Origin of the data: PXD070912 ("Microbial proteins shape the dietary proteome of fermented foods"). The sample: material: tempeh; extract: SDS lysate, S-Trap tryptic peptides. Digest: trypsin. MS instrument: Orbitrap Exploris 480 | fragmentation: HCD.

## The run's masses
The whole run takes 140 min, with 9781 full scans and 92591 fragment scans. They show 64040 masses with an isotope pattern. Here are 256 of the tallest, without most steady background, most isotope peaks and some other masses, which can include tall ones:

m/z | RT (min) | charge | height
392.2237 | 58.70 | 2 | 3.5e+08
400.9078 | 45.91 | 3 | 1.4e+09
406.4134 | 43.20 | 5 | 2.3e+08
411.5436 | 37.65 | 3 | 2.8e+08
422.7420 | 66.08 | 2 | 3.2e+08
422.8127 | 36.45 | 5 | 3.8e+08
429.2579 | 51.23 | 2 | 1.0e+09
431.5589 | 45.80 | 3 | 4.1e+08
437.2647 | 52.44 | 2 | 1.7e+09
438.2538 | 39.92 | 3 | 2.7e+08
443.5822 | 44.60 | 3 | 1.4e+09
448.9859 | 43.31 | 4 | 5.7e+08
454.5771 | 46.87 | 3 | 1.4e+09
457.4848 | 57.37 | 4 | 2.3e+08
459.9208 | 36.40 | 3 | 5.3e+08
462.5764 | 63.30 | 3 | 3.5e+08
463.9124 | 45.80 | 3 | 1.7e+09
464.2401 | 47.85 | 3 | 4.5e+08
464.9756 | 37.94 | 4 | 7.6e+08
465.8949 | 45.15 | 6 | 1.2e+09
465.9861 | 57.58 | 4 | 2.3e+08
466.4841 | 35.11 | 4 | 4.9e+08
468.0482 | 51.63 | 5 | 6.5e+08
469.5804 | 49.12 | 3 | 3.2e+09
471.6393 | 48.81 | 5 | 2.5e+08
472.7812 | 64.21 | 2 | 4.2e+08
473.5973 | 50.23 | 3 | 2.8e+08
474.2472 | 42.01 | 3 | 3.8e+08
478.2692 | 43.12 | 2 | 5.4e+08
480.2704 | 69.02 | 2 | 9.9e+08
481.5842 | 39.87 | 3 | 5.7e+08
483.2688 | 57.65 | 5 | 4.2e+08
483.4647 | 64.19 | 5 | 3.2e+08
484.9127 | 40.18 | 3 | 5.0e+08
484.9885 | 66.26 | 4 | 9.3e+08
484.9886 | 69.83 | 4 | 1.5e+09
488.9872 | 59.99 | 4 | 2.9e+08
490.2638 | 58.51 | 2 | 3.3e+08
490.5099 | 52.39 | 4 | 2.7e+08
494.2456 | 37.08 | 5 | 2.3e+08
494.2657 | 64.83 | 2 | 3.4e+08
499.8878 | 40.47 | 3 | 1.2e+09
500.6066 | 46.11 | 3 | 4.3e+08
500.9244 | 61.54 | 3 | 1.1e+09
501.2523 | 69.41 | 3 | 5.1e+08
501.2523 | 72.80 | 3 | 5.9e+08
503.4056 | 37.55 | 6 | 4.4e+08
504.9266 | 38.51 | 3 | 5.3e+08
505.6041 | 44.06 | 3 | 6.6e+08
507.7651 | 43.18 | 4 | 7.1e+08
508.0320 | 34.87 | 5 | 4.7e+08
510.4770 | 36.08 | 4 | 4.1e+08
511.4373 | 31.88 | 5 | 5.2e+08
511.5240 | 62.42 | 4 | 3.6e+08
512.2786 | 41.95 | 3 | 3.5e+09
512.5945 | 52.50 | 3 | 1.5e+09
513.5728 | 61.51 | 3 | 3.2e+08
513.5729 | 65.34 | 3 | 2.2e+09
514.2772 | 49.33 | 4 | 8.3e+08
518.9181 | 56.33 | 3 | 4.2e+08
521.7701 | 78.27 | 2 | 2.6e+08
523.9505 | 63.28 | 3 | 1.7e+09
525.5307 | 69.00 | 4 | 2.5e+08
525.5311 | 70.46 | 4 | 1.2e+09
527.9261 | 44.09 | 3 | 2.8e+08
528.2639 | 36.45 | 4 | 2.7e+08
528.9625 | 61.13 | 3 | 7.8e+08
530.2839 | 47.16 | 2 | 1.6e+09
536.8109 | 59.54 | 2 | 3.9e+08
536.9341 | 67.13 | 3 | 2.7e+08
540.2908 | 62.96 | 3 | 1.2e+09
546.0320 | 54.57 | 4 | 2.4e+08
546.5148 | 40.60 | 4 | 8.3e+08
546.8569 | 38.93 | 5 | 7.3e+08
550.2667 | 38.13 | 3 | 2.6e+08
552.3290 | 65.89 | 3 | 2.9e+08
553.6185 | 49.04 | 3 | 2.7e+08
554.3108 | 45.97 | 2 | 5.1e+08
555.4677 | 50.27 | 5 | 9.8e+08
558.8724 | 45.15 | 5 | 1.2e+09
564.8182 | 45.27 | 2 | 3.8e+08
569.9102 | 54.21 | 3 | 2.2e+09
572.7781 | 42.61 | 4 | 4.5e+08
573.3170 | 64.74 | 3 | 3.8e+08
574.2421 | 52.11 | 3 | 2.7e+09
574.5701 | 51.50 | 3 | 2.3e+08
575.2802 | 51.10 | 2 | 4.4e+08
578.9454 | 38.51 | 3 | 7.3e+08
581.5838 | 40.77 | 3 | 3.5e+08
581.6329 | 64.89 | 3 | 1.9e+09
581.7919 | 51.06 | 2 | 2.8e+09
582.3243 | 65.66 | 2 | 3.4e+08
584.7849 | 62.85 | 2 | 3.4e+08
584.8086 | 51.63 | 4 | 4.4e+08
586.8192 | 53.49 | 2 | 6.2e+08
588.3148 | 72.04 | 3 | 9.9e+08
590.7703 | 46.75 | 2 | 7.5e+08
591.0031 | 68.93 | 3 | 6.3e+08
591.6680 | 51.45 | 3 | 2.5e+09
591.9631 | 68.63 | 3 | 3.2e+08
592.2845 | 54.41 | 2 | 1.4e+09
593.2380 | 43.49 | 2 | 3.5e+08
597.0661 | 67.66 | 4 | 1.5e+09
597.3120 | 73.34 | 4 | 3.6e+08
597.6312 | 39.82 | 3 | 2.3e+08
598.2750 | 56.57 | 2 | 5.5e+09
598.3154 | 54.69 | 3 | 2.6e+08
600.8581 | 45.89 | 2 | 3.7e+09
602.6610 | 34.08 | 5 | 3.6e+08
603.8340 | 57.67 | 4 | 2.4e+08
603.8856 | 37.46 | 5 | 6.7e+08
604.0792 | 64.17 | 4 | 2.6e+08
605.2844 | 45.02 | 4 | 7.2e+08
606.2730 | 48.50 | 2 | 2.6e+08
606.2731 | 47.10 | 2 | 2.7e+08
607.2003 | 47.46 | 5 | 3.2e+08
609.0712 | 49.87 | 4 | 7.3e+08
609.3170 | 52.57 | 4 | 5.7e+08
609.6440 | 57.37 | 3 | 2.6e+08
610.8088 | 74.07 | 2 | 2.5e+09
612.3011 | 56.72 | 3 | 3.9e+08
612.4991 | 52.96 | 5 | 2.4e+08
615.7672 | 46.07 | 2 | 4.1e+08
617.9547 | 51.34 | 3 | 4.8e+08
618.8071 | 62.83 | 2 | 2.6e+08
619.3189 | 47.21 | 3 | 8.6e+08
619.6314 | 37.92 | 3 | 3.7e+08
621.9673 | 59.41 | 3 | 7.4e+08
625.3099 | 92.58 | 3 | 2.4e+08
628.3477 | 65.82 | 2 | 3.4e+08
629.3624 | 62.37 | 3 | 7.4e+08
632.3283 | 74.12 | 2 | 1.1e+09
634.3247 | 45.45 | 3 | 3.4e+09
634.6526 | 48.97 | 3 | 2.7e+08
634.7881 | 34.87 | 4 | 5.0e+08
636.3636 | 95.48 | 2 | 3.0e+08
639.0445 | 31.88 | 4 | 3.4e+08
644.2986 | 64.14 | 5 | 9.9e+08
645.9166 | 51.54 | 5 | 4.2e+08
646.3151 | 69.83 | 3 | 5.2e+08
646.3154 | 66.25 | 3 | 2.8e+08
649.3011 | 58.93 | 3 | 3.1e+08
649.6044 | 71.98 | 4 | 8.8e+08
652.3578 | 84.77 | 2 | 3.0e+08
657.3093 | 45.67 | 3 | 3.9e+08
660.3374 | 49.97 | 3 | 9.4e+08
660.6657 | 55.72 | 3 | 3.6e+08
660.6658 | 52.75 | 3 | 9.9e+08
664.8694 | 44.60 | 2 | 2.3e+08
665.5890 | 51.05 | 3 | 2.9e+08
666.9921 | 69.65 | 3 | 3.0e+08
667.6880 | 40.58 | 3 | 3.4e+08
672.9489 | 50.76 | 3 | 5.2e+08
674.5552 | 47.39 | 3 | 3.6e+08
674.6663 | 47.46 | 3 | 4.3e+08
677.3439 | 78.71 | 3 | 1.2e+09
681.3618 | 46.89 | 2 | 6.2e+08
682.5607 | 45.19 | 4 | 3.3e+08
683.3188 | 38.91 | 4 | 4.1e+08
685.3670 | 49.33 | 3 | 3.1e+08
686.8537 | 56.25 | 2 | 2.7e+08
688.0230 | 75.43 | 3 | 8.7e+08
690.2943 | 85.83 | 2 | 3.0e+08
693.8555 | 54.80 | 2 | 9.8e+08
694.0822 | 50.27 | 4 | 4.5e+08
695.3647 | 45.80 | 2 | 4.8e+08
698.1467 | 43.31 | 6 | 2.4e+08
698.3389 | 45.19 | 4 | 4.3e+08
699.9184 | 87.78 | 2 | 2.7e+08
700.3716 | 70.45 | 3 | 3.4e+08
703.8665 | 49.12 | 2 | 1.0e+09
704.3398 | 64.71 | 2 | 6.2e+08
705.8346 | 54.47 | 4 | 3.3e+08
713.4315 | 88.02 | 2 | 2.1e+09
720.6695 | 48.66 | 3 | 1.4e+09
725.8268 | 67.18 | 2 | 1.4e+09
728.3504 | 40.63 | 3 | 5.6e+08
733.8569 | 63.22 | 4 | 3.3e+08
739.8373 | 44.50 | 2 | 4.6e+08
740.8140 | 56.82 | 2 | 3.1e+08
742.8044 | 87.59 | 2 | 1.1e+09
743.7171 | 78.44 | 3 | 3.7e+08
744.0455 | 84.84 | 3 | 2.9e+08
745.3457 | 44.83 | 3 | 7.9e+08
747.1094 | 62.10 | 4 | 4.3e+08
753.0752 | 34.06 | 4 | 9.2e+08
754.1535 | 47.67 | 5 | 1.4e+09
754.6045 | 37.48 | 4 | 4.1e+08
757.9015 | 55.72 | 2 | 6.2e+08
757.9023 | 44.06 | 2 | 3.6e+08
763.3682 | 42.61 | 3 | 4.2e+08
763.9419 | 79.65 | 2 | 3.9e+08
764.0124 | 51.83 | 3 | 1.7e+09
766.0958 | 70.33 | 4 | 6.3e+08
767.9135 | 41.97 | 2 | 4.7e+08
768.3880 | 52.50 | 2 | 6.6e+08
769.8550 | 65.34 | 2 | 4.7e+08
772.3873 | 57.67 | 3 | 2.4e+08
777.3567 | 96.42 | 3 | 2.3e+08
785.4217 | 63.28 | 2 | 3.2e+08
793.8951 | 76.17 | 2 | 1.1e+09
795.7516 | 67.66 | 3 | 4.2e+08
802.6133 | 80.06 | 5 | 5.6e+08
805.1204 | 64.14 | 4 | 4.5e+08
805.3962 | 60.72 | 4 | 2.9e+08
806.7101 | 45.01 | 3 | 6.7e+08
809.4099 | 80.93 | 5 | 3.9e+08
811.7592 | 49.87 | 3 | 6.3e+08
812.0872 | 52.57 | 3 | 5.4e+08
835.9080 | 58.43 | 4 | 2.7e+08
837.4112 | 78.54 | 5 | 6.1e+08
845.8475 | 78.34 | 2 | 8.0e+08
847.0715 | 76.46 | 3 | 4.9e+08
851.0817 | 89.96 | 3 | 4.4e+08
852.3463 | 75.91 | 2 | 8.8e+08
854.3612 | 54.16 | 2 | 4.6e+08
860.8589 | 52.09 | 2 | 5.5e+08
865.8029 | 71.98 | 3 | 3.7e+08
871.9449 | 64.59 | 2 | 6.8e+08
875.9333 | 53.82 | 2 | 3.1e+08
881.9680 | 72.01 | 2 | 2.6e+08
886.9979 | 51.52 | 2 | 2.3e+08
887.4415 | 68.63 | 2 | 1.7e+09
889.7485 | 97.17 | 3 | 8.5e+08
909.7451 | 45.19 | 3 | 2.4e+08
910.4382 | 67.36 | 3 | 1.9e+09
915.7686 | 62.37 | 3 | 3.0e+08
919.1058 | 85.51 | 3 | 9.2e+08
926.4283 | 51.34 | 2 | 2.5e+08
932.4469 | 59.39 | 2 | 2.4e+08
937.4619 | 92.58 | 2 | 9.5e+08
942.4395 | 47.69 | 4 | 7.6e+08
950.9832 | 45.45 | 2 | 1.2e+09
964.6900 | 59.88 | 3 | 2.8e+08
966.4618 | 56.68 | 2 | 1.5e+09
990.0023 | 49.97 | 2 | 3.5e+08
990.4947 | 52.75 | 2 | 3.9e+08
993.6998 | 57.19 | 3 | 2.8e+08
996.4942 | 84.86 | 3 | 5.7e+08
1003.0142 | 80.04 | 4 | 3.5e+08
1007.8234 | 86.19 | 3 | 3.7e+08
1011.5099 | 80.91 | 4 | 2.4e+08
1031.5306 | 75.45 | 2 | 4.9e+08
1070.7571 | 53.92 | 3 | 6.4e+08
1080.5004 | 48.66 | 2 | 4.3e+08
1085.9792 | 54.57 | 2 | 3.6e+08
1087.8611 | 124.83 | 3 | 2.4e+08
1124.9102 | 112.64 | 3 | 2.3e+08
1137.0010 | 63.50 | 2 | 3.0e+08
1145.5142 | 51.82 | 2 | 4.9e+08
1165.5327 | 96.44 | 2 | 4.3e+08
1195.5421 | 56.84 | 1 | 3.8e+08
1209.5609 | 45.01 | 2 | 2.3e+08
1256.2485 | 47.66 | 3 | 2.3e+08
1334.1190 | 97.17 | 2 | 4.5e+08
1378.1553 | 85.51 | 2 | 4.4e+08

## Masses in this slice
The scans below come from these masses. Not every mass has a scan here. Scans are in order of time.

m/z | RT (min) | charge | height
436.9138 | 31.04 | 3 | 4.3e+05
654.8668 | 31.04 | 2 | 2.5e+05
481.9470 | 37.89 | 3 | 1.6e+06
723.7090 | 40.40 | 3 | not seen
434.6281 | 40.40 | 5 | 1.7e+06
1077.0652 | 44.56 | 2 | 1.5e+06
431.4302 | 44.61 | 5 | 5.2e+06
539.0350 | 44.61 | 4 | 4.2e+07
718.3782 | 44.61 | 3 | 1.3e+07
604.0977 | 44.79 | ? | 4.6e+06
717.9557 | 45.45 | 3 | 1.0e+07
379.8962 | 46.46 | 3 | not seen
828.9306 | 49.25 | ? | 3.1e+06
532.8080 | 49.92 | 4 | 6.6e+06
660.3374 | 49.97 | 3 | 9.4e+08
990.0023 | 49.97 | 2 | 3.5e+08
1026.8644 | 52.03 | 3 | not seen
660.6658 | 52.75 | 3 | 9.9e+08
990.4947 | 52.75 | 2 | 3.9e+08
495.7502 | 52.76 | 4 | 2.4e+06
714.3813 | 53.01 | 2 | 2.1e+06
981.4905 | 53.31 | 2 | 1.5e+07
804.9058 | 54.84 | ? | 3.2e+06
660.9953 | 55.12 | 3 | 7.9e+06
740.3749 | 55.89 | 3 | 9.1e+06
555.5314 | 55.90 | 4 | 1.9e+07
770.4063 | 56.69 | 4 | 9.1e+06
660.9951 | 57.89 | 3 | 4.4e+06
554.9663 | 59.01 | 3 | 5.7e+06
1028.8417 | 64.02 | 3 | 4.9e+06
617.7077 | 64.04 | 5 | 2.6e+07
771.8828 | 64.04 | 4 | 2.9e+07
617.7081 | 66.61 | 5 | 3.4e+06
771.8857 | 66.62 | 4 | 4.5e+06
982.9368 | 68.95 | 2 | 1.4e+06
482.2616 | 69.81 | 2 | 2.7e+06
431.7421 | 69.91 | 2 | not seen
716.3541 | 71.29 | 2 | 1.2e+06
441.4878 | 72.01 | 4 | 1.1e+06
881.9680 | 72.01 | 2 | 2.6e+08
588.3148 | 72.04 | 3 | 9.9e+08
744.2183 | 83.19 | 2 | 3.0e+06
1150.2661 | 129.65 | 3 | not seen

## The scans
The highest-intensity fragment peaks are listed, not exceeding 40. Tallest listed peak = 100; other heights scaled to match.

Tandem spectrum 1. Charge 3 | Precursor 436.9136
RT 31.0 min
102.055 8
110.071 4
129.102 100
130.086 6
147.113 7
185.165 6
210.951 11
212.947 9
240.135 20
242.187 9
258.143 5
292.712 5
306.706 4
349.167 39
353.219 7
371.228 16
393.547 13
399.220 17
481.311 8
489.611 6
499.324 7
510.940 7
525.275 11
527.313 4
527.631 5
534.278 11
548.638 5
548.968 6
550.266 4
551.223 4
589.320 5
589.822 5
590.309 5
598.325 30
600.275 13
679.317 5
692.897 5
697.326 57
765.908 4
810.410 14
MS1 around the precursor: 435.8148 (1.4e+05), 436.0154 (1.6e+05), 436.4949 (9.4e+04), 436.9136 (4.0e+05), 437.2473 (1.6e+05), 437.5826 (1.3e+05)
Ion assignments:
y(1) 147.113
y(6) 600.275
y(7) 697.326
y(8) 810.410
y(10) 2+ 534.278
y(11) 2+ 598.325
y(11) 3+ 399.220
b(2) 242.187
b(3) 371.228
b(4) 499.324
b(5) 2+ 306.706
y(1)-H2O 129.102
y(1)-NH3 130.086
y(7)-H2O 679.317
y(10)-H2O 2+ 525.275
y(11)-H2O 2+ 589.320
b(3)-H2O 353.219
b(4)-H2O 481.311
int. KE-H2O 240.135
int. KE 258.143
int. PGGHSD 551.223
immonium E 102.055
immonium H 110.071
y(11)-H2O 2+ iso1 589.822
Proposed sequence: IKEKLPGGHSDK (98%)

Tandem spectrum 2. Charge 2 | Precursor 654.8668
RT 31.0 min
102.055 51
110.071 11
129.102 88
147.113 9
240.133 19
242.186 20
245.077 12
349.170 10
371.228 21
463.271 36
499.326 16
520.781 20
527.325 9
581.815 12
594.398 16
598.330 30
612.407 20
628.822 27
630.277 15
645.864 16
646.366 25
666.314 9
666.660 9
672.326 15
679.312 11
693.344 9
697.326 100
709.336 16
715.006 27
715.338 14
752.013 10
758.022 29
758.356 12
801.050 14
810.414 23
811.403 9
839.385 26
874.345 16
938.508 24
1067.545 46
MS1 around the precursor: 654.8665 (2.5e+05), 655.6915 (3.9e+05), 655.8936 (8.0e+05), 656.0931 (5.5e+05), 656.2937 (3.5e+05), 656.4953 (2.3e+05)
The same neutral mass as scan 1, at another charge and at about the same time. Recurring here: scan 1's b(2), b(3), b(4), y(1), y(7), y(8) and y(11) 2+.
Ion assignments:
y(1) 147.113
y(3) 349.170
y(7) 697.326
y(8) 810.414
y(9) 938.508
y(10) 1067.545
y(11) 2+ 598.330
b(2) 242.186
b(3) 371.228
b(4) 499.326
b(5) 612.407
b(11) 2+ 581.815
y(1)-H2O 129.102
y(7)-H2O 679.312
b(5)-H2O 594.398
precursor-H2O 2+ 645.864
immonium E 102.055
immonium H 110.071
precursor-H2O 2+ iso1 646.366
Proposed sequence: IKEKLPGGHSDK (99%)

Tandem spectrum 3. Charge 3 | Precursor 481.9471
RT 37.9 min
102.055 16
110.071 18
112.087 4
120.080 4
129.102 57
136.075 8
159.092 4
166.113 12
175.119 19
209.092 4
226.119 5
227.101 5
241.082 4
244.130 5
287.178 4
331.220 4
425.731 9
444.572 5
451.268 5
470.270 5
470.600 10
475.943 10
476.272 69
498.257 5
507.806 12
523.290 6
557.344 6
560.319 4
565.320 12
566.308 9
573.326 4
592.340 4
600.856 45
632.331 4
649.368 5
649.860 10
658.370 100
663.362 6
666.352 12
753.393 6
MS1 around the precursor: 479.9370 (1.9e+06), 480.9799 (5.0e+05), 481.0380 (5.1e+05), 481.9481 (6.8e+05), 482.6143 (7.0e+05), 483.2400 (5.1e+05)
Ion assignments:
y(1) 175.119
y(2) 331.220
y(2) 2+ 166.113
y(4) 2+ 287.178
y(7) 2+ 451.268
y(8) 2+ 507.806
y(9) 2+ 557.344
y(10) 2+ 600.856
y(11) 2+ 658.370
b(2) 244.130
y(10)-NH3 2+ 592.340
y(11)-H2O 2+ 649.368
y(11)-NH3 2+ 649.860
b(2)-H2O 226.119
b(2)-NH3 227.101
precursor-H2O 3+ 475.943
precursor-NH3 3+ 476.272
immonium E 102.055
immonium R-NH3 112.087
Proposed sequence: KDSVLKAELERR (99%)

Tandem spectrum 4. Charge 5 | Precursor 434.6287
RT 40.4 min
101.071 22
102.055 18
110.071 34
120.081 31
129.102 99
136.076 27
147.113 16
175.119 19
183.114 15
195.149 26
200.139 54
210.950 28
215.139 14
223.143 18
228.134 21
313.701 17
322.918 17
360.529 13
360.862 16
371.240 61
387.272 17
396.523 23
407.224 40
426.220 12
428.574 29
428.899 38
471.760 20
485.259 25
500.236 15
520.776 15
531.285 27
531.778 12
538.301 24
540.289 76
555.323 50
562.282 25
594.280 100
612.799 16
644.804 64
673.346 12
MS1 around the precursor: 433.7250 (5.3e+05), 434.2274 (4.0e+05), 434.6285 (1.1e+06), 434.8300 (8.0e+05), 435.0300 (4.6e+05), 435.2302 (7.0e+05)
Ion assignments:
y(1) 147.113
y(9) 2+ 594.280
y(9) 3+ 396.523
y(10) 2+ 644.804
b(5) 555.323
y(1)-H2O 129.102
y(9)-CH4SO 2+ 562.282
b(2)-H2O 2+ 120.081
b(5)-NH3 538.301
immonium Q 101.071
immonium E 102.055
immonium H 110.071
Proposed sequence: KQLQGVNLTPC(cam)EKHIM(ox)EK (90%)

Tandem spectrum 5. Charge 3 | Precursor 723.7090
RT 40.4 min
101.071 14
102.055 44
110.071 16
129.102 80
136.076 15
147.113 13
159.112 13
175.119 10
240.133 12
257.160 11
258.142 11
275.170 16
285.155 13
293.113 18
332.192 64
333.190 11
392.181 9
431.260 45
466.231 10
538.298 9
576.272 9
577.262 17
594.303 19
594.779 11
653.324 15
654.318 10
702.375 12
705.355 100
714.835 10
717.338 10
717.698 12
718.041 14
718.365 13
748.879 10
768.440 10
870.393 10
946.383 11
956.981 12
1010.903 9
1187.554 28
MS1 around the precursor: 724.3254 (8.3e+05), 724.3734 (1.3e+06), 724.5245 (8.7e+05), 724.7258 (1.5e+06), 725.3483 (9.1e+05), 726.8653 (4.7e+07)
Ion assignments:
y(1) 147.113
y(9) 1187.554
y(16) 2+ 956.981
b(2) 257.160
b(7) 768.440
y(1)-H2O 129.102
y(2)-H2O 258.142
b(2)-NH3 240.133
b(5)-NH3 538.298
precursor-CH4SO 3+ 702.375
precursor-H2O 3+ 717.698
precursor-NH3 3+ 718.041
immonium Q 101.071
immonium E 102.055
immonium H 110.071
Proposed sequence: KQLQGVNLTPC(cam)EKHIM(ox)EK (60%); other (40%)

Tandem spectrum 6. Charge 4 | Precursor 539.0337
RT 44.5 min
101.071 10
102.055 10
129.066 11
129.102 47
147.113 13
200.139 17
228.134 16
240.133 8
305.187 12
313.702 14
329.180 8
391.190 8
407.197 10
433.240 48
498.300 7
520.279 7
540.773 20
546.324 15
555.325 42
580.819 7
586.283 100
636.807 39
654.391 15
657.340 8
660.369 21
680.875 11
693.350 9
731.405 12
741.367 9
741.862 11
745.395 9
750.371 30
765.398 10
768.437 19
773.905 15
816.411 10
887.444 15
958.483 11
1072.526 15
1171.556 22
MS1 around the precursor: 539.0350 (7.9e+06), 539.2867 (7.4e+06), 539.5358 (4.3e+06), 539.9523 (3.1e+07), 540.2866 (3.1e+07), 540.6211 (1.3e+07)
Compared with scan 4, the neutral mass is about 16.00 Da lighter. Recurring here: that scan's b(5) and y(1). Shifted by that mass, divided by the ion's charge: that scan's y(9) 2+ to 586.283, y(9) 3+ to 391.190, y(10) 2+ to 636.807.
Ion assignments:
y(1) 147.113
y(3) 407.197
y(4) 520.279
y(5) 657.340
y(9) 1171.556
y(9) 2+ 586.283
y(9) 3+ 391.190
y(10) 2+ 636.807
y(11) 2+ 693.350
y(12) 2+ 750.371
b(4) 498.300
b(5) 555.325
b(6) 654.391
b(7) 768.437
y(1)-H2O 129.102
y(12)-H2O 2+ 741.367
y(12)-NH3 2+ 741.862
b(2)-NH3 240.133
int. NL-CO 200.139
int. NL 228.134
int. NLT 329.180
immonium Q 101.071
immonium E 102.055
Proposed sequence: KQLQGVNLTPC(cam)EKHIMEK (99%)
Looks chimeric with: AGESIKETAANIGASAK, 3+, precursor 539.95. Ions: b(2) 129.066, y(5) 433.240, y(6) 546.324, y(7) 660.369, y(8) 731.405, b(8) 816.411, b(9) 887.444, b(10) 958.483, b(11) 1072.526

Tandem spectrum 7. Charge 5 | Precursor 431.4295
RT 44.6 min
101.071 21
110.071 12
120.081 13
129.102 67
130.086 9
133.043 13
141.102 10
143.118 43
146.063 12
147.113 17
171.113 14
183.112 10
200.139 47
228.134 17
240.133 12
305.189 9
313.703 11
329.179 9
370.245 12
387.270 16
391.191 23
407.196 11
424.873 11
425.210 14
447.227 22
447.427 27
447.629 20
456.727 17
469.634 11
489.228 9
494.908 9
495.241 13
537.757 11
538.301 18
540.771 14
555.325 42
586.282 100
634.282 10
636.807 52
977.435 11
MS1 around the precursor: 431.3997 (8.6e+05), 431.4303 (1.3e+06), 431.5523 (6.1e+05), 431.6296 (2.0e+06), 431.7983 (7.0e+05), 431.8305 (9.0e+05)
The same neutral mass as scan 6, at another charge and at about the same time. Shared peaks include scan 6's b(5), y(1), y(3), y(9) 2+, y(9) 3+ and y(10) 2+.
Ion assignments:
y(1) 147.113
y(3) 407.196
y(8) 2+ 537.757
y(9) 2+ 586.282
y(9) 3+ 391.191
y(10) 2+ 636.807
y(10) 3+ 424.873
b(3) 370.245
b(5) 555.325
y(1)-H2O 129.102
y(1)-NH3 130.086
b(2)-NH3 240.133
b(2)-H2O 2+ 120.081
b(5)-NH3 538.301
int. NL-CO 200.139
int. NL 228.134
int. NLT 329.179
immonium Q 101.071
immonium H 110.071
immonium C(cam) 133.043
y(10) 3+ iso1 425.210
Proposed sequence: KQLQGVNLTPC(cam)EKHIMEK (90%)

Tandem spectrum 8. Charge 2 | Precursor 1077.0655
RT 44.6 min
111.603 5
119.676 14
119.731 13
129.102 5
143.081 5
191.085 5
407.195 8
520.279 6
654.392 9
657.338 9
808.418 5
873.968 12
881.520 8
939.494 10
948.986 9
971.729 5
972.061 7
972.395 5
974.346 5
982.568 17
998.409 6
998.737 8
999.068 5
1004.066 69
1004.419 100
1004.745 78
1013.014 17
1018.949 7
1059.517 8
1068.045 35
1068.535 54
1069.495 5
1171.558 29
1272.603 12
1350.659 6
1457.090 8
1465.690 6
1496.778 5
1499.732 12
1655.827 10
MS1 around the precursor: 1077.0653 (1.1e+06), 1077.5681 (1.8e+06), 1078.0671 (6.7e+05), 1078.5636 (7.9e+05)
Same neutral mass as scan 6, in a different charge state and at about the same time. Recurring here: that scan's b(6), y(3), y(4), y(5) and y(9).
Ion assignments:
y(3) 407.195
y(4) 520.279
y(5) 657.338
y(9) 1171.558
y(10) 1272.603
y(12) 1499.732
y(14) 1655.827
y(16) 2+ 948.986
y(17) 2+ 1013.014
b(6) 654.392
b(8) 881.520
b(9) 982.568
b(13) 1496.778
b(15) 2+ 873.968
b(16) 2+ 939.494
y(1)-H2O 129.102
b(14)-H2O 2+ 808.418
Proposed sequence: KQLQGVNLTPC(cam)EKHIMEK (99%)

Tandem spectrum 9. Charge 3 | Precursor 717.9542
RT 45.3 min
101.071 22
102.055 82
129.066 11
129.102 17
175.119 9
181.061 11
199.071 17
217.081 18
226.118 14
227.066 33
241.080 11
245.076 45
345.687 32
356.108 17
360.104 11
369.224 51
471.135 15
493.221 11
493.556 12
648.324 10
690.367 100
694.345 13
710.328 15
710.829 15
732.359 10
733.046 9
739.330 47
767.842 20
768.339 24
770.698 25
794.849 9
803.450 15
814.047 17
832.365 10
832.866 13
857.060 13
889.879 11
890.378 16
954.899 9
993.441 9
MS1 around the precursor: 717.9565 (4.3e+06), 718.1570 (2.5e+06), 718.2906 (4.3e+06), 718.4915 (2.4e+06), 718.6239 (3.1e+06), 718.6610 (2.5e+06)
Ion assignments:
y(1) 175.119
y(3) 369.224
y(6) 690.367
y(6) 2+ 345.687
y(7) 803.450
y(12) 2+ 710.328
y(13) 2+ 767.842
y(14) 2+ 832.365
y(15) 2+ 889.879
b(2) 245.076
b(2)-H2O 227.066
b(3)-H2O 356.108
b(4)-H2O 471.135
a(1) 102.055
a(2) 217.081
int. DED 360.104
immonium Q 101.071
y(12) 2+ iso1 710.829
y(13) 2+ iso1 768.339
y(14) 2+ iso1 832.866
y(15) 2+ iso1 890.378
Proposed sequence: EDEDEDDEDEQIPSHPPR (99%)

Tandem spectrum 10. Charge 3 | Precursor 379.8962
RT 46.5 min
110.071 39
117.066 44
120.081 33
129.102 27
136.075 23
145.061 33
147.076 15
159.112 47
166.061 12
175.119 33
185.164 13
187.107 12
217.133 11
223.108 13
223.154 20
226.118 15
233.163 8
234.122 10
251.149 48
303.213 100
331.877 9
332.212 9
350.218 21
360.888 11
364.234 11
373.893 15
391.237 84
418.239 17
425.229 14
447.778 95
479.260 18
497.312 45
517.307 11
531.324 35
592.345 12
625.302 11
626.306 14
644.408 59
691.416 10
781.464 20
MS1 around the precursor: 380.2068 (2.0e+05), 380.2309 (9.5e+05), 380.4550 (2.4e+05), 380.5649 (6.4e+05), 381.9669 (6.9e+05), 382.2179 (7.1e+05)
Ion assignments:
y(1) 175.119
y(2) 303.213
y(3) 418.239
y(4) 531.324
y(5) 644.408
y(6) 781.464
y(6) 2+ 391.237
y(7) 2+ 447.778
y(8) 2+ 497.312
y(8) 3+ 331.877
y(9) 3+ 360.888
b(2) 145.061
b(3)-H2O 226.118
a(2) 117.066
precursor-H2O 3+ 373.893
int. SV-CO 159.112
int. SV 187.107
int. LH-CO 223.154
int. LH 251.149
int. VLH 350.218
int. LHI 364.234
int. HILD 479.260
immonium H 110.071
y(8) 3+ iso1 332.212
Proposed sequence: GSVLHILDKR (99%)

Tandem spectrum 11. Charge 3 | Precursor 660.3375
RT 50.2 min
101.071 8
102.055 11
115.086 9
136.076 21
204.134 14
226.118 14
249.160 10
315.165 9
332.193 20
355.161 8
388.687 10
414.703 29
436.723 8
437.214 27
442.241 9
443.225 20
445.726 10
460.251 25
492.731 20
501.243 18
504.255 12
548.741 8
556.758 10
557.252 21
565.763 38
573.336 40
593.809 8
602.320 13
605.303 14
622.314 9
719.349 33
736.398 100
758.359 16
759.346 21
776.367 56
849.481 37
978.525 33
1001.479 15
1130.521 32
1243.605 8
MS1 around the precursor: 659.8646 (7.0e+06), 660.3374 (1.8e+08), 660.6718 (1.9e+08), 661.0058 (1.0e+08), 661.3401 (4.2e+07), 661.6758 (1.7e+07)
Ion assignments:
y(2) 204.134
y(3) 332.193
y(4) 460.251
y(5) 573.336
y(6) 736.398
y(7) 849.481
y(8) 978.525
y(10) 2+ 602.320
b(4) 504.255
b(5) 605.303
b(6) 719.349
b(7) 776.367
b(7) 2+ 388.687
b(8) 2+ 437.214
b(9) 1001.479
b(9) 2+ 501.243
b(10) 1130.521
b(10) 2+ 565.763
b(11) 1243.605
y(3)-NH3 315.165
y(4)-H2O 442.241
y(4)-NH3 443.225
y(10)-NH3 2+ 593.809
b(7)-H2O 758.359
b(7)-NH3 759.346
b(9)-NH3 2+ 492.731
b(10)-H2O 2+ 556.758
b(10)-NH3 2+ 557.252
int. PQ 226.118
int. PQE 355.161
immonium Q 101.071
immonium E 102.055
immonium Y 136.076
Proposed sequence: RPSYTNGPQEIYIQQGK (99%)

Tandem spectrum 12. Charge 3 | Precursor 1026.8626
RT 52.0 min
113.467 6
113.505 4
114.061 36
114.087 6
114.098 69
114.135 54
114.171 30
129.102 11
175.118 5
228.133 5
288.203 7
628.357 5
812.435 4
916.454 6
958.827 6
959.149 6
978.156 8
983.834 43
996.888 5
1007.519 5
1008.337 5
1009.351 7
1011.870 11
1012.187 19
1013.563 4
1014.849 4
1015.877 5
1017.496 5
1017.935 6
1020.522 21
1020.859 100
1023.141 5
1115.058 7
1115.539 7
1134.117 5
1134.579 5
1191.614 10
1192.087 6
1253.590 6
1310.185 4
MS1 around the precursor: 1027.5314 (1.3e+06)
Ion assignments:
y(22) 2+ 1134.117
y(23) 2+ 1191.614
b(2) 228.133
b(8) 812.435
y(1)-H2O 129.102
b(20)-H2O 2+ 1020.522
precursor-H2O 3+ 1020.859
Proposed sequence: NLAAQAKDATLEKGQQGYAVTKDTISSAAK (60%); other (40%)

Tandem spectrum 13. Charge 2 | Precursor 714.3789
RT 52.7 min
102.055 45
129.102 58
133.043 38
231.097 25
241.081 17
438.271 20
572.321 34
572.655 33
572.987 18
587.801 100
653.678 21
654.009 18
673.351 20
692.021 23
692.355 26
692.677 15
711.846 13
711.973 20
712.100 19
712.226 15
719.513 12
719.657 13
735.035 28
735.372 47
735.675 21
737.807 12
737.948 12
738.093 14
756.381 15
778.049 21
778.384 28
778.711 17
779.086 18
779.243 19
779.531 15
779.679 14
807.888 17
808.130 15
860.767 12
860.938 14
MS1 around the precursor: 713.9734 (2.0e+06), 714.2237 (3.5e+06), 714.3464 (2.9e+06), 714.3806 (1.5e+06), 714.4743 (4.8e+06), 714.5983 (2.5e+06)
Ion assignments:
y(4) 438.271
y(1)-H2O 129.102
immonium E 102.055
Proposed sequence: TDGEQALKFPPPK (60%); other (40%)

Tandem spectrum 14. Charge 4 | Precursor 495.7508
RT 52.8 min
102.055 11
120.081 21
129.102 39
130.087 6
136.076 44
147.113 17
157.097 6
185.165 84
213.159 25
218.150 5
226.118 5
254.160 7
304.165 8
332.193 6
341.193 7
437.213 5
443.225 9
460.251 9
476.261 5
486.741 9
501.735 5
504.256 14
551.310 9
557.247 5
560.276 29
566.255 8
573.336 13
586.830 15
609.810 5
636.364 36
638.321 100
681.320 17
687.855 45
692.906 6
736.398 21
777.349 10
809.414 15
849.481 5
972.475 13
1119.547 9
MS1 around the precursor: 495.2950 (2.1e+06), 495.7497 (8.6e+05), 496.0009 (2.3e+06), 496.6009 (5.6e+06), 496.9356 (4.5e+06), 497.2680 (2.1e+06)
Compared with scan 11, the neutral mass is about 0.98 Da heavier. The peaks in common include that scan's b(4), y(3), y(4), y(5), y(6) and y(7). Moved by the same mass, divided by the ion's charge: scan 11's b(7) to 777.349, b(9) 2+ to 501.735, b(10) 2+ to 566.255.
Ion assignments:
y(1) 147.113
y(3) 332.193
y(4) 460.251
y(5) 573.336
y(6) 736.398
y(7) 849.481
b(2) 254.160
b(3) 341.193
b(4) 504.256
b(7) 777.349
b(9) 2+ 501.735
b(10) 2+ 566.255
y(1)-H2O 129.102
y(1)-NH3 130.087
y(4)-NH3 443.225
b(10)-H2O 2+ 557.247
a(4) 476.261
immonium E 102.055
immonium Y 136.076
Proposed sequence: RPSYTN(deam)GPQEIYIQQGK (90%)

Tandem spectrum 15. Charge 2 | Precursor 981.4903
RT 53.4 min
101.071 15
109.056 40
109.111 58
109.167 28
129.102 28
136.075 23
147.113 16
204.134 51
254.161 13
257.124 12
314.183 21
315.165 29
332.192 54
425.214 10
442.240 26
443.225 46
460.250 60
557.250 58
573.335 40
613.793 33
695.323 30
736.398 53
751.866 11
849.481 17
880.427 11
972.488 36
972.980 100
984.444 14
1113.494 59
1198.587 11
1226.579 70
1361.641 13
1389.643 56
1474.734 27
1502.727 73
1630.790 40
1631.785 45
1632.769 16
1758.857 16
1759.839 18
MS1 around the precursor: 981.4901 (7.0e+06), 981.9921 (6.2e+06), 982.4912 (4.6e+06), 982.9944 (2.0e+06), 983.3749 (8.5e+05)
Ion assignments:
y(1) 147.113
y(2) 204.134
y(3) 332.192
y(4) 460.250
y(5) 573.335
y(6) 736.398
y(7) 849.481
b(2) 254.161
b(9) 984.444
b(10) 1113.494
b(10) 2+ 557.250
b(11) 1226.579
b(11) 2+ 613.793
b(12) 1389.643
b(12) 2+ 695.323
b(13) 1502.727
b(13) 2+ 751.866
b(14) 1630.790
b(15) 1758.857
y(1)-H2O 129.102
y(3)-H2O 314.183
y(3)-NH3 315.165
y(4)-H2O 442.240
y(4)-NH3 443.225
a(11) 1198.587
a(12) 1361.641
a(13) 1474.734
precursor-H2O 2+ 972.488
precursor-NH3 2+ 972.980
int. QQ 257.124
immonium Q 101.071
immonium Y 136.075
b(14) iso1 1631.785
Proposed sequence: RPSYTN(-nh3)GPQEIYIQQGK (45%); RPSYTNGPQ(-nh3)EIYIQQGK (20%); other (35%)

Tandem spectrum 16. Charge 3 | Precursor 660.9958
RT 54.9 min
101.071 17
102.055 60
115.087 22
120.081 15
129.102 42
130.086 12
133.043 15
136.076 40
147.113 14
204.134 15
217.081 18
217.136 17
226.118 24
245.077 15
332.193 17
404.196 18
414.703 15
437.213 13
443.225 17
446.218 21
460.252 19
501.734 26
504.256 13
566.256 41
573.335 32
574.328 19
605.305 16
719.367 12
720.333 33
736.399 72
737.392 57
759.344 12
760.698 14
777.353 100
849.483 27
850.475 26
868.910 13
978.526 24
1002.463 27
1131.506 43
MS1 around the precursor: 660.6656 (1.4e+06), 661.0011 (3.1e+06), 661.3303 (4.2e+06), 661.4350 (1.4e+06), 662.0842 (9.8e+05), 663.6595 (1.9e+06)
Ion assignments:
y(1) 147.113
y(2) 204.134
y(3) 332.193
y(4) 460.252
y(5) 573.335
y(6) 736.399
y(7) 849.483
y(8) 978.526
b(4) 504.256
b(5) 605.305
b(6) 720.333
b(7) 777.353
b(9) 1002.463
b(9) 2+ 501.734
b(10) 1131.506
b(10) 2+ 566.256
y(1)-H2O 129.102
y(1)-NH3 130.086
y(4)-NH3 443.225
y(6)-NH3 719.367
b(7)-H2O 759.344
int. TN(deam) 217.081
int. PQ 226.118
immonium Q 101.071
immonium E 102.055
immonium Y 136.076
Proposed sequence: RPSYTN(deam)GPQEIYIQQGK picked at isotope +1 (90%)

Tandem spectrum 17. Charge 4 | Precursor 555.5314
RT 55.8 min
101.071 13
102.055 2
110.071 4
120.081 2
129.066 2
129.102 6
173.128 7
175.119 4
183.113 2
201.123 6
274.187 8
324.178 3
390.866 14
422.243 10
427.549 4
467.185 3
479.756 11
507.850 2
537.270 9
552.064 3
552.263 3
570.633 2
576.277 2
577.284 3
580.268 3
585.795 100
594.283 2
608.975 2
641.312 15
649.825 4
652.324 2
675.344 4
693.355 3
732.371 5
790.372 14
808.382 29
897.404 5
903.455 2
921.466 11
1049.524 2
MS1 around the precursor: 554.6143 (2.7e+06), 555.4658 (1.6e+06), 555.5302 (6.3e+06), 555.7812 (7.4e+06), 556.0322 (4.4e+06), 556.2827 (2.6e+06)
Ion assignments:
y(1) 175.119
y(2) 274.187
y(8) 2+ 422.243
y(9) 2+ 479.756
y(10) 2+ 537.270
y(11) 2+ 585.795
y(11) 3+ 390.866
y(12) 2+ 649.825
b(5) 594.283
b(6) 693.355
b(7) 808.382
b(8) 921.466
b(9) 1049.524
y(11)-NH3 2+ 577.284
y(12)-NH3 2+ 641.312
b(5)-H2O 576.277
b(6)-H2O 675.344
b(7)-H2O 790.372
b(8)-H2O 903.455
a(1) 102.055
a(2) 201.123
int. HDVD 467.185
immonium Q 101.071
immonium H 110.071
Proposed sequence: EVIHDVDIQPDDAAAAREVR (99%)

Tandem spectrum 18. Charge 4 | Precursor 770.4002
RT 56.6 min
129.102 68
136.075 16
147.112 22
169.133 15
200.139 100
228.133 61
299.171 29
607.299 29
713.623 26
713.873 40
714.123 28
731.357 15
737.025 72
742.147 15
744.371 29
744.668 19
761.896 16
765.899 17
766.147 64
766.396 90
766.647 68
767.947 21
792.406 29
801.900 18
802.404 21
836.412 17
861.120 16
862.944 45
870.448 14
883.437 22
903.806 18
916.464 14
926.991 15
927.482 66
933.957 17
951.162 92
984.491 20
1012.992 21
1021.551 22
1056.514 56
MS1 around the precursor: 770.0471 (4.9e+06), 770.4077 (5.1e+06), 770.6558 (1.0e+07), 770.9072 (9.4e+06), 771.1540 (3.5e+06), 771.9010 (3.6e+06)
Ion assignments:
y(1) 147.112
y(8) 792.406
y(10) 1021.551
y(18) 2+ 926.991
y(25) 3+ 861.120
y(26) 3+ 903.806
y(27) 3+ 927.482
y(28) 3+ 951.162
y(28) 4+ 713.623
b(2) 228.133
b(3) 299.171
b(17) 2+ 862.944
y(1)-H2O 129.102
b(15)-NH3 2+ 761.896
a(2) 200.139
precursor-H2O 4+ 765.899
precursor-NH3 4+ 766.147
immonium Y 136.075
y(28) 4+ iso1 713.873
y(28) 4+ iso2 714.123
precursor-NH3 4+ iso1 766.396
precursor-NH3 4+ iso2 766.647
Proposed sequence: NLAAQAKDATLEKGQQGYAVTKDTISSAAK (90%)

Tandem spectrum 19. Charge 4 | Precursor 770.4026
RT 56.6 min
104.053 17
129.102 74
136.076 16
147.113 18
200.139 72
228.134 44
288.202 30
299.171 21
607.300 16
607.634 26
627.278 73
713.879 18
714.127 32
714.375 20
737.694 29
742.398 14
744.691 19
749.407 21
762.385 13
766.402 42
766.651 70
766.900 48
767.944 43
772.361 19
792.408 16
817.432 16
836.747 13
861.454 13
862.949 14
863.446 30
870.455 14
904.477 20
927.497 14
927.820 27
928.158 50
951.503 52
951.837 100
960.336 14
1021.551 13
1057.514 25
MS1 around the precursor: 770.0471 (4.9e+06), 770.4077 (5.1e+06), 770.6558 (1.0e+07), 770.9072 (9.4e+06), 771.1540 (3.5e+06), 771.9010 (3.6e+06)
The same precursor as scan 18 and at about the same time. Shared peaks include that scan's b(2), b(3), b(17) 2+, y(1), y(8) and y(10).
Ion assignments:
y(1) 147.113
y(8) 792.408
y(10) 1021.551
b(2) 228.134
b(3) 299.171
b(17) 2+ 862.949
y(1)-H2O 129.102
a(2) 200.139
immonium Y 136.076
Proposed sequence: NLAAQAKDATLEKGQQGYAVTKDTISSAAK (60%); other (40%)

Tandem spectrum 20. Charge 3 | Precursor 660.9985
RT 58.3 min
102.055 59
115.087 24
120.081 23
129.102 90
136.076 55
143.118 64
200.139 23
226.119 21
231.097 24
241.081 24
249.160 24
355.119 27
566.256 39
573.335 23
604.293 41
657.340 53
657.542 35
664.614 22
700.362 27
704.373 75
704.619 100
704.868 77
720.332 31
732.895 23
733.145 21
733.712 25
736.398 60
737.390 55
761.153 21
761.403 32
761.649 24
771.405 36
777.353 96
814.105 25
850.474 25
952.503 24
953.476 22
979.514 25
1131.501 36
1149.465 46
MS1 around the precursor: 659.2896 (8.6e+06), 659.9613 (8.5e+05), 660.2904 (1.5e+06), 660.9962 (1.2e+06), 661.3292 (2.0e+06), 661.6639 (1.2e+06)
Ion assignments:
y(5) 573.335
y(6) 736.398
b(6) 720.332
b(7) 777.353
b(10) 1131.501
b(10) 2+ 566.256
y(1)-H2O 129.102
immonium E 102.055
immonium Y 136.076
Proposed sequence: RPSYTN(deam)GPQEIYIQQGK picked at isotope +1 (65%); other (35%)

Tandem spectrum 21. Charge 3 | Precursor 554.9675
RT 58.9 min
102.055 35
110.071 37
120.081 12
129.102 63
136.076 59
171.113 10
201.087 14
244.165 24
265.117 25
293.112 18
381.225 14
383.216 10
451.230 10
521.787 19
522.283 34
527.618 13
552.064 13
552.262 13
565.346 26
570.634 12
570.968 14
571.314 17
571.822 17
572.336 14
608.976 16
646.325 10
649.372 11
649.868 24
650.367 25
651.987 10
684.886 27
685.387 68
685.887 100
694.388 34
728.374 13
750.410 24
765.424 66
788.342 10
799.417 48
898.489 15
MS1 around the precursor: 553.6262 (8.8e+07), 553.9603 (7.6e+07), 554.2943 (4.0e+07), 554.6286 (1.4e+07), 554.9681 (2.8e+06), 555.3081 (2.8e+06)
Ion assignments:
y(2) 244.165
y(3) 381.225
y(5) 565.346
y(6) 694.388
y(7) 765.424
y(7) 2+ 383.216
b(6) 728.374
b(7) 799.417
b(8) 898.489
y(1)-H2O 129.102
int. EAIH 451.230
immonium E 102.055
immonium H 110.071
Proposed sequence: VKEEIEAVAEAIHPK (90%)

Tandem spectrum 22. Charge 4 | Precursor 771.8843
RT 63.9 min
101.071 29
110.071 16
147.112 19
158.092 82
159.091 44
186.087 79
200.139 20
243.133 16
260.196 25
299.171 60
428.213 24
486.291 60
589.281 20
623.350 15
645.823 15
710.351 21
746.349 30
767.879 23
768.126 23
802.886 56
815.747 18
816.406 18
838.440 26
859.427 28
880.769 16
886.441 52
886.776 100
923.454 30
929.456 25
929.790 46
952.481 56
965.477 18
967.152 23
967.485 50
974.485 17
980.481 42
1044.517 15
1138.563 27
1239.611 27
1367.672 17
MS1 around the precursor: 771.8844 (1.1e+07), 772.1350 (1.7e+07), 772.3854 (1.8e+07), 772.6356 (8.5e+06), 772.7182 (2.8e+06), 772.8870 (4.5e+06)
Ion assignments:
y(1) 147.112
y(2) 260.196
y(4) 486.291
y(5) 623.350
y(7) 838.440
y(8) 952.481
y(9) 1138.563
y(10) 1239.611
y(11) 1367.672
y(21) 3+ 815.747
y(23) 3+ 886.441
y(24) 3+ 929.456
y(25) 3+ 967.152
b(2) 186.087
b(3) 299.171
b(4) 428.213
b(14) 2+ 746.349
b(15) 2+ 802.886
b(16) 2+ 859.427
b(17) 2+ 923.454
a(2) 158.092
int. LE 243.133
immonium Q 101.071
immonium H 110.071
immonium W 159.091
y(23) 3+ iso1 886.776
y(24) 3+ iso1 929.790
y(25) 3+ iso1 967.485
Proposed sequence: NALEPDHRVESEGGLIQTWNSQHPELK (99%)

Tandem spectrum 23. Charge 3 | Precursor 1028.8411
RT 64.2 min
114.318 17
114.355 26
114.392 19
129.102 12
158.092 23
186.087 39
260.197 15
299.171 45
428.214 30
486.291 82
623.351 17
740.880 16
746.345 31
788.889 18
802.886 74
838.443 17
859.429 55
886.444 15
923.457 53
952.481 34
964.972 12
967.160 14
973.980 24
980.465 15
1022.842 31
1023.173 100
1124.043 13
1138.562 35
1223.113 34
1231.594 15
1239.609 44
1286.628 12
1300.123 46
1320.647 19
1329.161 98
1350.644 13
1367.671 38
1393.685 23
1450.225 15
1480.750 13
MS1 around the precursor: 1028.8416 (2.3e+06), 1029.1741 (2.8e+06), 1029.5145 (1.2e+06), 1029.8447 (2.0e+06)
Same neutral mass as scan 22, at another charge and at about the same time. The peaks in common include that scan's y(2), y(4), y(5), y(7), y(8), y(9), y(10) and y(11).
Ion assignments:
y(2) 260.197
y(4) 486.291
y(5) 623.351
y(7) 838.443
y(8) 952.481
y(9) 1138.562
y(10) 1239.609
y(11) 1367.671
y(12) 1480.750
y(12) 2+ 740.880
y(21) 2+ 1223.113
y(23) 2+ 1329.161
y(24) 2+ 1393.685
y(25) 2+ 1450.225
b(2) 186.087
b(3) 299.171
b(4) 428.214
b(14) 2+ 746.345
b(15) 2+ 802.886
b(16) 2+ 859.429
b(17) 2+ 923.457
b(18) 2+ 973.980
b(20) 2+ 1124.043
b(22) 2+ 1231.594
b(23) 2+ 1300.123
y(1)-H2O 129.102
y(11)-NH3 1350.644
y(23)-NH3 2+ 1320.647
b(18)-H2O 2+ 964.972
a(2) 158.092
precursor-H2O 3+ 1022.842
precursor-NH3 3+ 1023.173
Proposed sequence: NALEPDHRVESEGGLIQTWNSQHPELK (99%)

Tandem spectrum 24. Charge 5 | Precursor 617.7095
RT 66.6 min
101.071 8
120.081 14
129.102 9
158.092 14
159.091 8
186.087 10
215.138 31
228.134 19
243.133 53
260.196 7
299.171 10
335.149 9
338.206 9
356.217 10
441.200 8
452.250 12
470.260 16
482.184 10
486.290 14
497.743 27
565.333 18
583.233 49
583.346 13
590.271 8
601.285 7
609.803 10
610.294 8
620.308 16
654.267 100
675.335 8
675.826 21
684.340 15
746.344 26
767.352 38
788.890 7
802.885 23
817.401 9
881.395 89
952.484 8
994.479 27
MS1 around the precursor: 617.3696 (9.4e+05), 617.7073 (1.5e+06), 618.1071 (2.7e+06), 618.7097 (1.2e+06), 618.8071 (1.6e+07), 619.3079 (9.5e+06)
Same neutral mass as scan 22, in a different charge state, but 3 min later. Recurring here: scan 22's b(2), b(3), b(14) 2+, b(15) 2+, y(2), y(4) and y(8).
Ion assignments:
y(2) 260.196
y(4) 486.290
y(8) 952.484
y(10) 2+ 620.308
y(11) 2+ 684.340
b(2) 186.087
b(3) 299.171
b(14) 2+ 746.344
b(15) 2+ 802.885
y(1)-H2O 129.102
y(11)-H2O 2+ 675.335
y(11)-NH3 2+ 675.826
a(2) 158.092
int. GGL 228.134
immonium Q 101.071
immonium W 159.091
Proposed sequence: NALEPDHRVESEGGLIQTWNSQHPELK (90%)

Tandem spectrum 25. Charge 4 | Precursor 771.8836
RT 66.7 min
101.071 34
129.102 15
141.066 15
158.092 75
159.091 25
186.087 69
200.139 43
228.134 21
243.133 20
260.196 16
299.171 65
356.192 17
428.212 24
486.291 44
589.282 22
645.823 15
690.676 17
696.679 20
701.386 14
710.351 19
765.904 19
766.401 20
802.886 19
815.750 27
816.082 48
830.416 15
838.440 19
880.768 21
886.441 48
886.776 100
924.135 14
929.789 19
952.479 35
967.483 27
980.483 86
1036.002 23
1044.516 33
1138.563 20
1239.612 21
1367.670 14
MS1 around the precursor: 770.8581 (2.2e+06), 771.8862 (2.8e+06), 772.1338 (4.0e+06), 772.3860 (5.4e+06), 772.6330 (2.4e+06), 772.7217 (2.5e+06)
The same precursor as scan 22, but 3 min later. Recurring here: scan 22's y(4), y(7), y(8), y(9), y(10), y(11), y(21) 3+ and y(23) 3+.
Ion assignments:
y(2) 260.196
y(4) 486.291
y(7) 838.440
y(8) 952.479
y(9) 1138.563
y(10) 1239.612
y(11) 1367.670
y(21) 3+ 815.750
y(23) 3+ 886.441
b(2) 186.087
b(3) 299.171
b(4) 428.212
b(15) 2+ 802.886
y(1)-H2O 129.102
a(2) 158.092
int. GGL 228.134
int. LE 243.133
immonium Q 101.071
immonium W 159.091
y(21) 3+ iso1 816.082
y(23) 3+ iso1 886.776
Proposed sequence: NALEPDHRVESEGGLIQTWNSQHPELK (90%)

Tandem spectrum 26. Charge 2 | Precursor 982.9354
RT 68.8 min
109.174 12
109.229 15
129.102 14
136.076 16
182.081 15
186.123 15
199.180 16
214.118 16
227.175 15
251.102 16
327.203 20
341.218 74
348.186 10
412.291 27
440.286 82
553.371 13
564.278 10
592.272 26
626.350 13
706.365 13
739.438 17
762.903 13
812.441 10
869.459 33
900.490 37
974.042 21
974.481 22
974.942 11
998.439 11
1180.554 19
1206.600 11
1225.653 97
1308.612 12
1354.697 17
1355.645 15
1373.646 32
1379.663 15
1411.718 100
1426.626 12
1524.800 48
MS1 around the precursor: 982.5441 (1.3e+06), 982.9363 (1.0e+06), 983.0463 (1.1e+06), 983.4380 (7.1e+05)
Ion assignments:
y(1) 182.081
y(11) 1180.554
y(12) 1308.612
y(13) 1379.663
b(9) 998.439
b(13) 1426.626
y(6)-H2O 592.272
a(2) 251.102
immonium Y 136.076
Proposed sequence: DYGSYAQGRIN(deam)EATQGAY (85%); other (15%)

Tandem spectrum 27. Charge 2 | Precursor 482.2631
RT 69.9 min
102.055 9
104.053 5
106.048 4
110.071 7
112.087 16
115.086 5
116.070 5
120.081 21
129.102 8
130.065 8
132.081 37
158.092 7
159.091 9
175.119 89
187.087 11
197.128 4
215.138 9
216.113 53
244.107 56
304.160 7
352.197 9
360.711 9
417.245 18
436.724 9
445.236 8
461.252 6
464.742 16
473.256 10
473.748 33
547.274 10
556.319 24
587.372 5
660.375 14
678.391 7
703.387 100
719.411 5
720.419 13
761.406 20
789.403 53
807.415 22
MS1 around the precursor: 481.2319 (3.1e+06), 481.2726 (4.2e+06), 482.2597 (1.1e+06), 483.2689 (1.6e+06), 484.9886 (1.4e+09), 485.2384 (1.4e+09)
Ion assignments:
y(1) 175.119
y(2) 304.160
y(3) 417.245
y(5) 720.419
y(5) 2+ 360.711
b(2) 244.107
b(4) 547.274
b(6) 789.403
y(1)-NH3 158.092
y(4)-NH3 556.319
y(5)-NH3 703.387
y(5)-NH3 2+ 352.197
y(6)-NH3 2+ 445.236
a(2) 216.113
a(6) 761.406
precursor-H2O 2+ 473.256
precursor-NH3 2+ 473.748
immonium E 102.055
immonium R-NH3 112.087
immonium F 120.081
immonium W 159.091
Proposed sequence: GWFRIER (45%); GWFRLER (45%)

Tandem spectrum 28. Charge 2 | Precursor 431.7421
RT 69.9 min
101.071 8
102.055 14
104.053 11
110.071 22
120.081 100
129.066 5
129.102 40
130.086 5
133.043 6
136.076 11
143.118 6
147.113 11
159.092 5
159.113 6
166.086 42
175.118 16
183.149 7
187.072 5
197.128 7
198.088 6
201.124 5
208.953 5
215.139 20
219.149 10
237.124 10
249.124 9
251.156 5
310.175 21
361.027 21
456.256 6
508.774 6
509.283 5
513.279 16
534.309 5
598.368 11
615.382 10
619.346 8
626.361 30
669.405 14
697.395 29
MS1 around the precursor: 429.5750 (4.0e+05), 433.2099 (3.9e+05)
Ion assignments: no ion series assigned
Proposed sequence: no peptide assigned

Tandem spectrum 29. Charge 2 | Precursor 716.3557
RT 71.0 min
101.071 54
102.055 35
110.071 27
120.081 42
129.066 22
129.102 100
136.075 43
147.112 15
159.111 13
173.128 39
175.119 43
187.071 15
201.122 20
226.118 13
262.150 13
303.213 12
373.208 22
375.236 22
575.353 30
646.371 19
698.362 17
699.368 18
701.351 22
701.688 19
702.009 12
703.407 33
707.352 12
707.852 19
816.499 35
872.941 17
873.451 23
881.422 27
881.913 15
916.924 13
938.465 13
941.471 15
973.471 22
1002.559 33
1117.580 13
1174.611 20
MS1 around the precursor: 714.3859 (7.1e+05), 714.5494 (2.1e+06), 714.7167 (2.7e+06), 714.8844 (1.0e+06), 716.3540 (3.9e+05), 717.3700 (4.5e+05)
Ion assignments:
y(1) 175.119
y(2) 262.150
y(3) 375.236
y(5) 575.353
y(6) 703.407
y(7) 816.499
y(9) 1002.559
y(10) 1117.580
y(11) 1174.611
b(2) 129.066
a(2) 101.071
precursor-H2O 2+ 707.352
precursor-NH3 2+ 707.852
immonium E 102.055
Proposed sequence: AGEGDGELQSILSR (99%)

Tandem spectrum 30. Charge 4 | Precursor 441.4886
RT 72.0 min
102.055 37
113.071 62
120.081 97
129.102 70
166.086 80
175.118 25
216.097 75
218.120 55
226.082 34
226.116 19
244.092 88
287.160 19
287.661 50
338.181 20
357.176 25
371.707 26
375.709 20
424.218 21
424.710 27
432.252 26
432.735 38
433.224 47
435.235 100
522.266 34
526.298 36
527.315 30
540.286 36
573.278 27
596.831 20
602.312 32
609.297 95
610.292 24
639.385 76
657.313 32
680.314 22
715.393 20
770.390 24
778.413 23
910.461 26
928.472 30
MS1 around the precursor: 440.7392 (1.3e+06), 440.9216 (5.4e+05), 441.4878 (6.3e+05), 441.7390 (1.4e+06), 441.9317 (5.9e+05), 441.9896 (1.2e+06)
Ion assignments:
y(1) 175.118
y(2) 338.181
y(3) 435.235
y(3) 2+ 218.120
y(4) 522.266
y(5) 609.297
b(2) 244.092
b(3) 357.176
b(6) 657.313
b(9) 928.472
b(2)-H2O 226.082
b(9)-H2O 910.461
a(2) 216.097
immonium E 102.055
Proposed sequence: NELDKGIGTIISSPYR (99%)

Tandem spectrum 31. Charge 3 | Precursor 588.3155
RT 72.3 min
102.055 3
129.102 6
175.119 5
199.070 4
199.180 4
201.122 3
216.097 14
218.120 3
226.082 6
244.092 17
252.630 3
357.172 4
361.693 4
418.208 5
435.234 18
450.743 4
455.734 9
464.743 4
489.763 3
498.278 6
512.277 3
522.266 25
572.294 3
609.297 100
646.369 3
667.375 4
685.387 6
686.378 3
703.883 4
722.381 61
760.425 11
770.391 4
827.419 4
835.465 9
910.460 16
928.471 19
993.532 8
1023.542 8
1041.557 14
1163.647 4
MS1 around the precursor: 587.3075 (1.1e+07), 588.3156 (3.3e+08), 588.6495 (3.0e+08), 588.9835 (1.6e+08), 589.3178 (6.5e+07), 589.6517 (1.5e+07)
Same neutral mass as scan 30, in a different charge state and at about the same time. The peaks in common include that scan's b(2), b(3), b(9), y(1), y(3), y(3) 2+, y(4) and y(5).
Ion assignments:
y(1) 175.119
y(3) 435.234
y(3) 2+ 218.120
y(4) 522.266
y(5) 609.297
y(6) 722.381
y(6) 2+ 361.693
y(7) 835.465
y(9) 993.532
y(11) 1163.647
y(12) 2+ 646.369
y(13) 2+ 703.883
y(14) 2+ 760.425
b(2) 244.092
b(3) 357.172
b(8) 827.419
b(9) 928.471
b(9) 2+ 464.743
b(10) 1041.557
y(3)-NH3 418.208
y(4)-H2O 2+ 252.630
b(2)-H2O 226.082
b(9)-H2O 910.460
b(9)-H2O 2+ 455.734
b(10)-H2O 1023.542
b(10)-H2O 2+ 512.277
a(2) 216.097
int. IS 201.122
immonium E 102.055
Proposed sequence: NELDKGIGTIISSPYR (99%)

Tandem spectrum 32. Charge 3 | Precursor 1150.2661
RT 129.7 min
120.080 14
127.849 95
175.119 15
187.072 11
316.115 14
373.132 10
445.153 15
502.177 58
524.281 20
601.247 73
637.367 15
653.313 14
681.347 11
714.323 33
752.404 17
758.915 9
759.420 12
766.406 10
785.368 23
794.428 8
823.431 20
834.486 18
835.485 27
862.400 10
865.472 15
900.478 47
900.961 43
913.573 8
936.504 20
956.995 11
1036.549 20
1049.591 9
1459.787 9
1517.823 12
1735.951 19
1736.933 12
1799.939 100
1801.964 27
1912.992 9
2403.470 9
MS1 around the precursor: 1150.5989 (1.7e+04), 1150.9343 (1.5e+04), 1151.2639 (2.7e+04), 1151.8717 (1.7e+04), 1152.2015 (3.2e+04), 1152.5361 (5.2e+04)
Ion assignments:
y(1) 175.119
y(8) 913.573
y(13) 2+ 758.915
y(14) 2+ 823.431
y(16) 1799.939
y(16) 2+ 900.478
y(17) 1912.992
b(2) 187.072
b(3) 316.115
b(4) 445.153
b(5) 502.177
b(6) 601.247
b(7) 714.323
b(8) 785.368
y(16)-CH4SO 1735.951
int. GEEG 373.132
y(13) 2+ iso1 759.420
Proposed sequence: (ac)-SGEEGVIAVEPAAAAAAIPGEPMDIM(ox)TALQLVLR (50%); (ac)-SGEEGVIAVEPAAAAAAIPGEPM(ox)DIMTALQLVLR (40%)

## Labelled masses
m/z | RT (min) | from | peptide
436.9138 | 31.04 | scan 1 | IKEKLPGGHSDK
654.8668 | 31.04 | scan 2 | IKEKLPGGHSDK
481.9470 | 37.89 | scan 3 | KDSVLKAELERR
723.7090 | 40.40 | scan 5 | KQLQGVNLTPC(cam)EKHIM(ox)EK (uncertain)
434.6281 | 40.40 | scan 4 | KQLQGVNLTPC(cam)EKHIM(ox)EK
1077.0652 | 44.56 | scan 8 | KQLQGVNLTPC(cam)EKHIMEK
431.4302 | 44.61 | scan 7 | KQLQGVNLTPC(cam)EKHIMEK
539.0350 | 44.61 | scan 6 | KQLQGVNLTPC(cam)EKHIMEK
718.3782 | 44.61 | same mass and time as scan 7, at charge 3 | KQLQGVNLTPC(cam)EKHIMEK
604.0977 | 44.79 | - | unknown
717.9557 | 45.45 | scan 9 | EDEDEDDEDEQIPSHPPR
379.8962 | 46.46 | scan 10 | GSVLHILDKR
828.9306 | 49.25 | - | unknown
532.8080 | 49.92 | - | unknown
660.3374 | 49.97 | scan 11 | RPSYTNGPQEIYIQQGK
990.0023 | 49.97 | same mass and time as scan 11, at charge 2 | RPSYTNGPQEIYIQQGK
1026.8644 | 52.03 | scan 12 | NLAAQAKDATLEKGQQGYAVTKDTISSAAK (uncertain)
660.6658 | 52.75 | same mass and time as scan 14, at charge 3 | RPSYTN(deam)GPQEIYIQQGK
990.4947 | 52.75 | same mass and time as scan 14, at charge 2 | RPSYTN(deam)GPQEIYIQQGK
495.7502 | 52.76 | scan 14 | RPSYTN(deam)GPQEIYIQQGK
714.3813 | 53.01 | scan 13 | TDGEQALKFPPPK (uncertain)
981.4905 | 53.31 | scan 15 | RPSYTN(-nh3)GPQEIYIQQGK (only a guess)
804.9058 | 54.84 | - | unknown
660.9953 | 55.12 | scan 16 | RPSYTN(deam)GPQEIYIQQGK picked at isotope +1
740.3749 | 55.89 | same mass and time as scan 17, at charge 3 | EVIHDVDIQPDDAAAAREVR
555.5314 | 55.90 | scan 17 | EVIHDVDIQPDDAAAAREVR
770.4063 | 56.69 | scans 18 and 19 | NLAAQAKDATLEKGQQGYAVTKDTISSAAK
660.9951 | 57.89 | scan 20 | RPSYTN(deam)GPQEIYIQQGK picked at isotope +1 (uncertain)
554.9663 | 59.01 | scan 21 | VKEEIEAVAEAIHPK
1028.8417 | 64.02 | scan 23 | NALEPDHRVESEGGLIQTWNSQHPELK
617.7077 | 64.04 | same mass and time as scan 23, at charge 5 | NALEPDHRVESEGGLIQTWNSQHPELK
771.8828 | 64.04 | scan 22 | NALEPDHRVESEGGLIQTWNSQHPELK
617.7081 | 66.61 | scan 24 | NALEPDHRVESEGGLIQTWNSQHPELK
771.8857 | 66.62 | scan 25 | NALEPDHRVESEGGLIQTWNSQHPELK
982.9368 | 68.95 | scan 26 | DYGSYAQGRIN(deam)EATQGAY
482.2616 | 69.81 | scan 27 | GWFRIER (I or L uncertain)
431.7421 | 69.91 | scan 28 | unknown
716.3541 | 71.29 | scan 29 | AGEGDGELQSILSR
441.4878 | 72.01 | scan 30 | NELDKGIGTIISSPYR
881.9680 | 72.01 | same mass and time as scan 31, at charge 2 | NELDKGIGTIISSPYR
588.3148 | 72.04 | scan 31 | NELDKGIGTIISSPYR
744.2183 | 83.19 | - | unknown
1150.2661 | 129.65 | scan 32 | (ac)-SGEEGVIAVEPAAAAAAIPGEPMDIM(ox)TALQLVLR (site uncertain)